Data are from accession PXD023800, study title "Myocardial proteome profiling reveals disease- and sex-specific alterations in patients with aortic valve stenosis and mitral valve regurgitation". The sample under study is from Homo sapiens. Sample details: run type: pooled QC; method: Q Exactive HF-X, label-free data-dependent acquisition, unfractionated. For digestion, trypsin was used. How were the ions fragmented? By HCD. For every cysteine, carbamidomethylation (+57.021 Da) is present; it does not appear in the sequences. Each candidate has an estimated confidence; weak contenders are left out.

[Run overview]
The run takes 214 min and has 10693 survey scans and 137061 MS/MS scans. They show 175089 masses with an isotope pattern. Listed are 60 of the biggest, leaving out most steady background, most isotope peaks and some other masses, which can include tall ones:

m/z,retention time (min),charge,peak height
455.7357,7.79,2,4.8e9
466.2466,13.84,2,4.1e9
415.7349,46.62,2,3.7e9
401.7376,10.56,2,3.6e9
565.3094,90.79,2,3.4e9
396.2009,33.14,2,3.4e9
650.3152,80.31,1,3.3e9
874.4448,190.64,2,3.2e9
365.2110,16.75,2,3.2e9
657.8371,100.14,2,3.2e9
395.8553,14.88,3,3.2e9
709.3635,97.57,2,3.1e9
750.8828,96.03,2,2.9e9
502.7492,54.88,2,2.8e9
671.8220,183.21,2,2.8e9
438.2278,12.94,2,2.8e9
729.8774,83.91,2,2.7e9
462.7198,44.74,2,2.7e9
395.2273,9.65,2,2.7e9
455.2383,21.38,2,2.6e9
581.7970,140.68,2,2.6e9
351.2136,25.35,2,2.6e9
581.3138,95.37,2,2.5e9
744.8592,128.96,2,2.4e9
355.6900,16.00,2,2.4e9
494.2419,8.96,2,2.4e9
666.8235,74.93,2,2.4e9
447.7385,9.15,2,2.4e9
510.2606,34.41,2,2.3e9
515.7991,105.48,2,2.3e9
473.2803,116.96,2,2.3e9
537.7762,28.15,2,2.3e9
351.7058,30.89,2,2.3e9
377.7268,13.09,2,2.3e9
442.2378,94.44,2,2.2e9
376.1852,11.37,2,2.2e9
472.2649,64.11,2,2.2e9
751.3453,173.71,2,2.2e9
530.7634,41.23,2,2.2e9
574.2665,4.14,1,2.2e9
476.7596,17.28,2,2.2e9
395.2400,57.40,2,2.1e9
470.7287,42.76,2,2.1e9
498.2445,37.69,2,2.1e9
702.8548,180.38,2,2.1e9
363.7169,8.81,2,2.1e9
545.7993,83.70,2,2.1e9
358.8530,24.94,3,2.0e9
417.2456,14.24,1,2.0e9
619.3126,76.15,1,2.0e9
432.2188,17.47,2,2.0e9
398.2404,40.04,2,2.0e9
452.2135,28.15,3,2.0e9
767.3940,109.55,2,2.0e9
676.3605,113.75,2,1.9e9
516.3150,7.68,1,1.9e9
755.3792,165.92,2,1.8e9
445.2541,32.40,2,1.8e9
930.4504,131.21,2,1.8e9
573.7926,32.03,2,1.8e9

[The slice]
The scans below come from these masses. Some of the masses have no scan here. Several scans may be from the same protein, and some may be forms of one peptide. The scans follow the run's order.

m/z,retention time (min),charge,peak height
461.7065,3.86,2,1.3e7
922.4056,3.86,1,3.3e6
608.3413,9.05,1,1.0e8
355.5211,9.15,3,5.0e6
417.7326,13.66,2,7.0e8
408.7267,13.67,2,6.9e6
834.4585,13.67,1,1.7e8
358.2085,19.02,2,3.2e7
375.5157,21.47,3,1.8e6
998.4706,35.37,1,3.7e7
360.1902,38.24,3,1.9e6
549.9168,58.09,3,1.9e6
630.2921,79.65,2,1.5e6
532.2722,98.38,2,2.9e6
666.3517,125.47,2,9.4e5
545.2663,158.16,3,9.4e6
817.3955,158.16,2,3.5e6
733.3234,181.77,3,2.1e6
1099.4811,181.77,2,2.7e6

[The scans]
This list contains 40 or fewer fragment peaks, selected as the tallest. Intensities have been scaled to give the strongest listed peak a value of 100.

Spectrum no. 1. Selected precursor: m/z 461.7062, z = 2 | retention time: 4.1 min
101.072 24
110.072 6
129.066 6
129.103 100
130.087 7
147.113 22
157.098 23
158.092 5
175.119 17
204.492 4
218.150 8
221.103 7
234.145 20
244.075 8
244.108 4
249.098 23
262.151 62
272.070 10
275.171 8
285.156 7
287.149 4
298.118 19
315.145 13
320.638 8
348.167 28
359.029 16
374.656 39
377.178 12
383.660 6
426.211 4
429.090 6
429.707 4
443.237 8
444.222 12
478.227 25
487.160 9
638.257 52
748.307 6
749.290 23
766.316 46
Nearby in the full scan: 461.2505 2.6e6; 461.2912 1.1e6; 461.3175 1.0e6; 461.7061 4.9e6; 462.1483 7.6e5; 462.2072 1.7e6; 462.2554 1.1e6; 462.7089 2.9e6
Possible identities:
1. GVQCTDSR (99%)
Fragment annotation:
101.072 24 imm(Q)
110.072 6 unknown
129.066 6 unknown
129.103 100 a2
130.087 7 unknown
147.113 22 unknown
157.098 23 b2
158.092 5 y1-NH3
175.119 17 y1
204.492 4 unknown
218.150 8 unknown
221.103 7 unknown
234.145 20 unknown
244.075 8 unknown
244.108 4 unknown
249.098 23 unknown
262.151 62 y2
272.070 10 unknown
275.171 8 unknown
285.156 7 b3
287.149 4 unknown
298.118 19 unknown
315.145 13 unknown
320.638 8 unknown
348.167 28 unknown
359.029 16 unknown
374.656 39 y6-H2O++
377.178 12 y3
383.660 6 y6++
426.211 4 unknown
429.090 6 unknown
429.707 4 unknown
443.237 8 unknown
444.222 12 unknown
478.227 25 y4
487.160 9 unknown
638.257 52 y5
748.307 6 unknown
749.290 23 y6-NH3
766.316 46 y6

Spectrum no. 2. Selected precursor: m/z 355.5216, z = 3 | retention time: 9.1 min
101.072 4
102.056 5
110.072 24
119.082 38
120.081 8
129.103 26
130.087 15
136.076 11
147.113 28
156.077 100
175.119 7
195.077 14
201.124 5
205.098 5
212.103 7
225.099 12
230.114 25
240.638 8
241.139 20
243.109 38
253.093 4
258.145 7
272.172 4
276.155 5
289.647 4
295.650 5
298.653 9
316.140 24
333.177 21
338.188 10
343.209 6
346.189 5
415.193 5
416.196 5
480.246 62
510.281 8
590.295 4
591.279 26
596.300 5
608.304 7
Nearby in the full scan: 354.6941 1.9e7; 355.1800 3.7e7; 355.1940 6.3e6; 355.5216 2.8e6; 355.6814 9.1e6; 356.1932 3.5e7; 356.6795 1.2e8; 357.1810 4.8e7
Possible identities:
1. VPTQEPTHR (60%)
2. KKPASM[+15.9949]EEK selected as M+1 (5%)
3. other (35%)
Fragment annotation (top candidate):
101.072 4 imm(Q)
102.056 5 imm(E)
110.072 24 imm(H)
119.082 38 unknown
120.081 8 unknown
129.103 26 unknown
130.087 15 unknown
136.076 11 unknown
147.113 28 unknown
156.077 100 unknown
175.119 7 y1
195.077 14 unknown
201.124 5 unknown
205.098 5 unknown
212.103 7 unknown
225.099 12 unknown
230.114 25 unknown
240.638 8 unknown
241.139 20 unknown
243.109 38 unknown
253.093 4 unknown
258.145 7 unknown
272.172 4 unknown
276.155 5 unknown
289.647 4 unknown
295.650 5 unknown
298.653 9 unknown
316.140 24 unknown
333.177 21 unknown
338.188 10 unknown
343.209 6 unknown
346.189 5 unknown
415.193 5 unknown
416.196 5 unknown
480.246 62 unknown
510.281 8 y4
590.295 4 unknown
591.279 26 unknown
596.300 5 unknown
608.304 7 unknown

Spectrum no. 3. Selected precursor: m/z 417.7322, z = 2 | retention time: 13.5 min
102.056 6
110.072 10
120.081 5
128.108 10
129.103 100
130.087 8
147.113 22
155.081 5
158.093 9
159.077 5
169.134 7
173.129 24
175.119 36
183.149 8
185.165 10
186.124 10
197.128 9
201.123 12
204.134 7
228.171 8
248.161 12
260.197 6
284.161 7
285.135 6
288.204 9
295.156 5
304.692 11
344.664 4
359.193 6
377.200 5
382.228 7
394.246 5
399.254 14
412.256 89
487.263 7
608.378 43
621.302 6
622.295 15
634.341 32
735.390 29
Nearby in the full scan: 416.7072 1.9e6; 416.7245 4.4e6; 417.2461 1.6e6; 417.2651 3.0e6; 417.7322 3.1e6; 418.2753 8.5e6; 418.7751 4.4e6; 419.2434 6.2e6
Possible identities:
1. VTGSLETK (99%)
Fragment annotation:
102.056 6 imm(E)
110.072 10 unknown
120.081 5 unknown
128.108 10 unknown
129.103 100 y1-H2O
130.087 8 y1-NH3
147.113 22 y1
155.081 5 unknown
158.093 9 unknown
159.077 5 unknown
169.134 7 unknown
173.129 24 a2
175.119 36 unknown
183.149 8 unknown
185.165 10 unknown
186.124 10 unknown
197.128 9 unknown
201.123 12 b2
204.134 7 unknown
228.171 8 unknown
248.161 12 y2
260.197 6 unknown
284.161 7 unknown
285.135 6 unknown
288.204 9 unknown
295.156 5 unknown
304.692 11 unknown
344.664 4 unknown
359.193 6 y3-H2O
377.200 5 y3
382.228 7 unknown
394.246 5 unknown
399.254 14 unknown
412.256 89 unknown
487.263 7 unknown
608.378 43 unknown
621.302 6 unknown
622.295 15 unknown
634.341 32 y6
735.390 29 y7

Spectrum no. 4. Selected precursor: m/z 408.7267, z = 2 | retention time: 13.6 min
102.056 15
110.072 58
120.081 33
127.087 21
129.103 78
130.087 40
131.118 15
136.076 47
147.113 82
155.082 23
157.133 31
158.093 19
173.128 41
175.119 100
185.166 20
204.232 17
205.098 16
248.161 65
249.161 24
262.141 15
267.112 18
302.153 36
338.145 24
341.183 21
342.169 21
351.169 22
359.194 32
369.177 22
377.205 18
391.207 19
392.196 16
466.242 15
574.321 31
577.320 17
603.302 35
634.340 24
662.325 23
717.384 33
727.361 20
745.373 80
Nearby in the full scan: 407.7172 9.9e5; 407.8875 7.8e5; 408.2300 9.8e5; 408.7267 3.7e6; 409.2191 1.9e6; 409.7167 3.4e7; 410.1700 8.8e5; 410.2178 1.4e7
Relative to scan 3, this peptide measures about 18.01 Da lighter. The peaks in common include that scan's y1, y2, y3 and y6. Shifted by that mass: that scan's y7 to 717.384.
Possible identities:
1. VT[-18.0106]GSLETK (85%)
2. other (15%)
Fragment annotation:
102.056 15 imm(E)
110.072 58 unknown
120.081 33 unknown
127.087 21 unknown
129.103 78 y1-H2O
130.087 40 y1-NH3
131.118 15 unknown
136.076 47 unknown
147.113 82 y1
155.082 23 unknown
157.133 31 unknown
158.093 19 unknown
173.128 41 unknown
175.119 100 unknown
185.166 20 unknown
204.232 17 unknown
205.098 16 unknown
248.161 65 y2
249.161 24 unknown
262.141 15 unknown
267.112 18 unknown
302.153 36 unknown
338.145 24 unknown
341.183 21 internal T[-18.0106]GSL
342.169 21 unknown
351.169 22 unknown
359.194 32 y7++
369.177 22 unknown
377.205 18 y3
391.207 19 unknown
392.196 16 unknown
466.242 15 unknown
574.321 31 unknown
577.320 17 y5
603.302 35 unknown
634.340 24 y6
662.325 23 unknown
717.384 33 y7
727.361 20 unknown
745.373 80 unknown

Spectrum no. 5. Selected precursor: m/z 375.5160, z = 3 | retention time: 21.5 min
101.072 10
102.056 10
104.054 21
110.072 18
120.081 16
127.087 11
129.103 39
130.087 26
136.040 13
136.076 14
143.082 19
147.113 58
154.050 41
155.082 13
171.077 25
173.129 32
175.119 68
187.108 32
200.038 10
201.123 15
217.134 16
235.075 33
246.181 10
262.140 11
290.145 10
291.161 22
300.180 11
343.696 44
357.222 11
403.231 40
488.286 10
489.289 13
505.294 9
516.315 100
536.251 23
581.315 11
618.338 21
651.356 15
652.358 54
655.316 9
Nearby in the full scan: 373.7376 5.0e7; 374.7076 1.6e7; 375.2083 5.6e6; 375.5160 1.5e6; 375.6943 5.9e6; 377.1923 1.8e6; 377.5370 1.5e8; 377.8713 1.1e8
Possible identities:
1. EEVADPTAHR (45%)
2. TPCEEVYVK (15%)
3. other (40%)
Fragment annotation (top candidate):
101.072 10 unknown
102.056 10 a1
104.054 21 unknown
110.072 18 imm(H)
120.081 16 unknown
127.087 11 unknown
129.103 39 unknown
130.087 26 unknown
136.040 13 unknown
136.076 14 unknown
143.082 19 unknown
147.113 58 unknown
154.050 41 unknown
155.082 13 unknown
171.077 25 unknown
173.129 32 unknown
175.119 68 y1
187.108 32 unknown
200.038 10 unknown
201.123 15 unknown
217.134 16 unknown
235.075 33 unknown
246.181 10 unknown
262.140 11 unknown
290.145 10 unknown
291.161 22 y5++
300.180 11 unknown
343.696 44 unknown
357.222 11 unknown
403.231 40 unknown
488.286 10 unknown
489.289 13 unknown
505.294 9 unknown
516.315 100 unknown
536.251 23 unknown
581.315 11 y5
618.338 21 unknown
651.356 15 unknown
652.358 54 unknown
655.316 9 unknown

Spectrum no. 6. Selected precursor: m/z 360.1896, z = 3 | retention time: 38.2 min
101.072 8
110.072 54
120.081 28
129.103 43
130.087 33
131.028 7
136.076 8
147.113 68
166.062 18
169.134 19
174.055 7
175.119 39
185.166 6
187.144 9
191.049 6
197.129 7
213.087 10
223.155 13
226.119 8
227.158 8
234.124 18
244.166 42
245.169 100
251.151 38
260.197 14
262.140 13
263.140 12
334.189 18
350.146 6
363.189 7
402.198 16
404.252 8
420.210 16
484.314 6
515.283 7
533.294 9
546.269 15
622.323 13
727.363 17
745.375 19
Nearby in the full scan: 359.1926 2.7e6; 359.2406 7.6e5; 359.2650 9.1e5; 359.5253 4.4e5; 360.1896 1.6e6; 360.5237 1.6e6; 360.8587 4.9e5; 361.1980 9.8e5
Possible identities: no reliable match

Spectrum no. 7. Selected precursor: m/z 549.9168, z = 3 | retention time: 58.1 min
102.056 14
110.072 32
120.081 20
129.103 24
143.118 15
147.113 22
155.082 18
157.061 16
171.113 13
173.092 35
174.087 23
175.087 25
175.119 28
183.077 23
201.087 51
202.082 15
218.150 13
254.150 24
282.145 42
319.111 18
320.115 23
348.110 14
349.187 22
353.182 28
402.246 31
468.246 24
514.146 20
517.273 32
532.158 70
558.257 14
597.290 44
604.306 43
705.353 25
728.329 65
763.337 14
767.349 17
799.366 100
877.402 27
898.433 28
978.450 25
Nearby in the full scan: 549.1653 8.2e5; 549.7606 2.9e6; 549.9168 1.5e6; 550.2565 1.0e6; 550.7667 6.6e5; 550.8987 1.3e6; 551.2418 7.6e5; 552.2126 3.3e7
Possible identities:
1. NSLW[+31.9898]HTGDTSDQVR (90%)
Fragment annotation:
102.056 14 unknown
110.072 32 imm(H)
120.081 20 unknown
129.103 24 unknown
143.118 15 unknown
147.113 22 unknown
155.082 18 unknown
157.061 16 unknown
171.113 13 unknown
173.092 35 unknown
174.087 23 a2
175.087 25 unknown
175.119 28 y1
183.077 23 unknown
201.087 51 unknown
202.082 15 b2
218.150 13 unknown
254.150 24 unknown
282.145 42 unknown
319.111 18 unknown
320.115 23 unknown
348.110 14 unknown
349.187 22 unknown
353.182 28 y6++
402.246 31 y3
468.246 24 unknown
514.146 20 unknown
517.273 32 y4
532.158 70 unknown
558.257 14 y10++
597.290 44 unknown
604.306 43 y5
705.353 25 y6
728.329 65 unknown
763.337 14 unknown
767.349 17 y13++
799.366 100 unknown
877.402 27 y8
898.433 28 unknown
978.450 25 y9

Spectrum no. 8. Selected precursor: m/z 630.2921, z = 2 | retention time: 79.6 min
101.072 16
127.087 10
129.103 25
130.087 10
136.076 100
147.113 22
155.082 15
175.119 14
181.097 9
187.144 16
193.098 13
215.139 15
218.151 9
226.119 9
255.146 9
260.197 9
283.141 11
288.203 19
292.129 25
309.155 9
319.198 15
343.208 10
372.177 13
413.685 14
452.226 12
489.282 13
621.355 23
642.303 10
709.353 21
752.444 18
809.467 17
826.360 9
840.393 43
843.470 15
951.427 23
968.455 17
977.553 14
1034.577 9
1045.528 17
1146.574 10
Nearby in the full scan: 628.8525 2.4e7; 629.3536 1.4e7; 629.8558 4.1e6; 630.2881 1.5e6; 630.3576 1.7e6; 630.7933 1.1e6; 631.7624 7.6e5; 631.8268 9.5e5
Possible identities:
1. AGYQMNFETAK (99%)
Fragment annotation:
101.072 16 a2
127.087 10 unknown
129.103 25 y1-H2O
130.087 10 y1-NH3
136.076 100 imm(Y)
147.113 22 y1
155.082 15 unknown
175.119 14 unknown
181.097 9 unknown
187.144 16 unknown
193.098 13 unknown
215.139 15 unknown
218.151 9 y2
226.119 9 unknown
255.146 9 unknown
260.197 9 unknown
283.141 11 unknown
288.203 19 unknown
292.129 25 b3
309.155 9 unknown
319.198 15 y3
343.208 10 unknown
372.177 13 unknown
413.685 14 unknown
452.226 12 unknown
489.282 13 unknown
621.355 23 unknown
642.303 10 unknown
709.353 21 y6
752.444 18 unknown
809.467 17 unknown
826.360 9 unknown
840.393 43 y7
843.470 15 unknown
951.427 23 y8-NH3
968.455 17 y8
977.553 14 unknown
1034.577 9 unknown
1045.528 17 unknown
1146.574 10 unknown

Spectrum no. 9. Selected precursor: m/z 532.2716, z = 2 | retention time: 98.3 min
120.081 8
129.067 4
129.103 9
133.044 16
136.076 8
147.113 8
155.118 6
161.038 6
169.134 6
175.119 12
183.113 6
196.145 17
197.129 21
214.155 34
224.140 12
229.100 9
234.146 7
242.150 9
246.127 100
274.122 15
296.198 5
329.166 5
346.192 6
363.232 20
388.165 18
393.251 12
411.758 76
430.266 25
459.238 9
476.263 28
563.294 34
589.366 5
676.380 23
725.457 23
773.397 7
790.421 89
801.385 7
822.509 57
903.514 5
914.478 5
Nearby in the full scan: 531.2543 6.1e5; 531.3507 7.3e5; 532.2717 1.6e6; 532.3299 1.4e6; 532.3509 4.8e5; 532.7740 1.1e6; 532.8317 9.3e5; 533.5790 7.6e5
Possible identities:
1. CINLSPGFR (99%)
Fragment annotation:
120.081 8 imm(F)
129.067 4 unknown
129.103 9 unknown
133.044 16 a1
136.076 8 unknown
147.113 8 unknown
155.118 6 unknown
161.038 6 unknown
169.134 6 unknown
175.119 12 y1
183.113 6 unknown
196.145 17 unknown
197.129 21 unknown
214.155 34 unknown
224.140 12 unknown
229.100 9 unknown
234.146 7 unknown
242.150 9 unknown
246.127 100 a2
274.122 15 b2
296.198 5 unknown
329.166 5 unknown
346.192 6 unknown
363.232 20 unknown
388.165 18 b3
393.251 12 unknown
411.758 76 unknown
430.266 25 unknown
459.238 9 y4-NH3
476.263 28 y4
563.294 34 y5
589.366 5 unknown
676.380 23 y6
725.457 23 unknown
773.397 7 y7-NH3
790.421 89 y7
801.385 7 unknown
822.509 57 unknown
903.514 5 y8
914.478 5 unknown

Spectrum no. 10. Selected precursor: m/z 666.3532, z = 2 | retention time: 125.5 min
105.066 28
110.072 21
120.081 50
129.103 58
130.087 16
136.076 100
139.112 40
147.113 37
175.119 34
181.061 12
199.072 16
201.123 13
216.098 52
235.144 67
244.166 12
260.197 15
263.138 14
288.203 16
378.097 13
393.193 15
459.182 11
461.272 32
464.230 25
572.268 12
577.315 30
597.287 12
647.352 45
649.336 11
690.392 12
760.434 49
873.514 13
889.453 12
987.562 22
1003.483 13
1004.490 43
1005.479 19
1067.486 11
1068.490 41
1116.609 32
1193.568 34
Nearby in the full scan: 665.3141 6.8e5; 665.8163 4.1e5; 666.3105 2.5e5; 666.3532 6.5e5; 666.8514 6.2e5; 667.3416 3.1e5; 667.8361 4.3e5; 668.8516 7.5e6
Possible identities:
1. SQENIIWSNLK (99%)
Fragment annotation:
105.066 28 unknown
110.072 21 unknown
120.081 50 unknown
129.103 58 y1-H2O
130.087 16 y1-NH3
136.076 100 unknown
139.112 40 unknown
147.113 37 y1
175.119 34 unknown
181.061 12 unknown
199.072 16 b2-NH3
201.123 13 unknown
216.098 52 b2
235.144 67 unknown
244.166 12 unknown
260.197 15 y2
263.138 14 unknown
288.203 16 unknown
378.097 13 unknown
393.193 15 unknown
459.182 11 b4
461.272 32 y4
464.230 25 unknown
572.268 12 b5
577.315 30 unknown
597.287 12 unknown
647.352 45 y5
649.336 11 unknown
690.392 12 unknown
760.434 49 y6
873.514 13 y7
889.453 12 unknown
987.562 22 y8
1003.483 13 unknown
1004.490 43 unknown
1005.479 19 unknown
1067.486 11 unknown
1068.490 41 unknown
1116.609 32 y9
1193.568 34 unknown

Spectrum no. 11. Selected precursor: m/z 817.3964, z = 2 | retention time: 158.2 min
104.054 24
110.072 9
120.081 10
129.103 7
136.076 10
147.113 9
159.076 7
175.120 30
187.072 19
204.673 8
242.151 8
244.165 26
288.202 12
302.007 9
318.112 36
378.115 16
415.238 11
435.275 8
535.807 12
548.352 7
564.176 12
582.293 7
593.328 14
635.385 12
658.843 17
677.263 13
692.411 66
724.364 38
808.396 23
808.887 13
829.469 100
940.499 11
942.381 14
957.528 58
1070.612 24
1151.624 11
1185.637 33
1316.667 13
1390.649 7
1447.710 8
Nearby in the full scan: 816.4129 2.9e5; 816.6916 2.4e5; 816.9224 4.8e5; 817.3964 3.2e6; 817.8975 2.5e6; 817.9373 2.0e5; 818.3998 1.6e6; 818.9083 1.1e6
Possible identities:
1. GEMMDLQHGSLFLR (99%)
Fragment annotation:
104.054 24 imm(M)
110.072 9 imm(H)
120.081 10 imm(F)
129.103 7 unknown
136.076 10 unknown
147.113 9 unknown
159.076 7 a2
175.120 30 y1
187.072 19 b2
204.673 8 unknown
242.151 8 internal LQ
244.165 26 unknown
288.202 12 y2
302.007 9 unknown
318.112 36 b3
378.115 16 internal MMD
415.238 11 y7++
435.275 8 y3
535.807 12 y9++
548.352 7 y4
564.176 12 b5
582.293 7 unknown
593.328 14 y10++
635.385 12 y5
658.843 17 y11++
677.263 13 b6
692.411 66 y6
724.364 38 y12++
808.396 23 precursor-H2O++
808.887 13 precursor-NH3++
829.469 100 y7
940.499 11 y8-NH3
942.381 14 b8
957.528 58 y8
1070.612 24 y9
1151.624 11 unknown
1185.637 33 y10
1316.667 13 y11
1390.649 7 unknown
1447.710 8 y12

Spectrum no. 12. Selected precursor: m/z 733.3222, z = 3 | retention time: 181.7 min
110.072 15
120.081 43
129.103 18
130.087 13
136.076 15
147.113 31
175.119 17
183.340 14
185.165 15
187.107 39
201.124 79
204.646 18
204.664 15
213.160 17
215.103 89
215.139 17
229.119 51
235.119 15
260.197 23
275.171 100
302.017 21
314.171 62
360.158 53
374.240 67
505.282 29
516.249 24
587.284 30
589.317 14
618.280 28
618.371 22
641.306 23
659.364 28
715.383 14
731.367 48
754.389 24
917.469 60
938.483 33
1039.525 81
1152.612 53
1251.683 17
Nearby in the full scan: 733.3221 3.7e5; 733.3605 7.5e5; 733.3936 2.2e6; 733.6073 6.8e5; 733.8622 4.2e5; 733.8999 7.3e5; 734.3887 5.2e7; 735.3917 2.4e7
Possible identities:
1. DIFGDACDNCLSVLNNDQK (90%)
Fragment annotation:
110.072 15 unknown
120.081 43 imm(F)
129.103 18 y1-H2O
130.087 13 y1-NH3
136.076 15 unknown
147.113 31 y1
175.119 17 unknown
183.340 14 unknown
185.165 15 unknown
187.107 39 unknown
201.124 79 a2
204.646 18 unknown
204.664 15 unknown
213.160 17 unknown
215.103 89 unknown
215.139 17 unknown
229.119 51 b2
235.119 15 unknown
260.197 23 unknown
275.171 100 y2
302.017 21 unknown
314.171 62 unknown
360.158 53 unknown
374.240 67 unknown
505.282 29 unknown
516.249 24 unknown
587.284 30 y10-NH3++
589.317 14 unknown
618.280 28 y5
618.371 22 unknown
641.306 23 unknown
659.364 28 unknown
715.383 14 unknown
731.367 48 y6
754.389 24 unknown
917.469 60 y8
938.483 33 unknown
1039.525 81 unknown
1152.612 53 unknown
1251.683 17 unknown

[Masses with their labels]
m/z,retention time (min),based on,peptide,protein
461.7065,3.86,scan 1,GVQCTDSR,THBS4
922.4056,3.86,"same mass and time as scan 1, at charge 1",GVQCTDSR,THBS4
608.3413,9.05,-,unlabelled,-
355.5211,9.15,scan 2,VPTQEPTHR (uncertain),"KANK2, if the peptide is right"
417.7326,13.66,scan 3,VTGSLETK,VDAC1
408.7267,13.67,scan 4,VT[-18.0106]GSLETK,VDAC1
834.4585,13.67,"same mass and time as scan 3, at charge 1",VTGSLETK,VDAC1
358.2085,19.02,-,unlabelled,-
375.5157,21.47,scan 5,EEVADPTAHR (only a guess),"KANK2, if the peptide is right"
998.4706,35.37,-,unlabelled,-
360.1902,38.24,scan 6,unlabelled,-
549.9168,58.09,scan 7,NSLW[+31.9898]HTGDTSDQVR,THBS4
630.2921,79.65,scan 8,AGYQMNFETAK,VDAC1
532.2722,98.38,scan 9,CINLSPGFR,THBS4
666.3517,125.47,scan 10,SQENIIWSNLK,THBS4
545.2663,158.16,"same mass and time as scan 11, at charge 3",GEMMDLQHGSLFLR,LDHA
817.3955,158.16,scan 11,GEMMDLQHGSLFLR,LDHA
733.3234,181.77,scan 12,DIFGDACDNCLSVLNNDQK,THBS4
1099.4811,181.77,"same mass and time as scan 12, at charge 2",DIFGDACDNCLSVLNNDQK,THBS4

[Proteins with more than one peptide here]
- Scans 1, 7, 9, 10 and 12: 5 peptides of Thrombospondin-4 (THBS4, P35443). These scans cover residues 298-305, 341-349, 537-555, 851-864 and 927-937 of its 961 residues.
- Scans 3, 4 and 8: 2 peptides of Non-selective voltage-gated ion channel VDAC1 (VDAC1, P21796). These scans cover residues 54-61 and 151-161 of its 283 residues.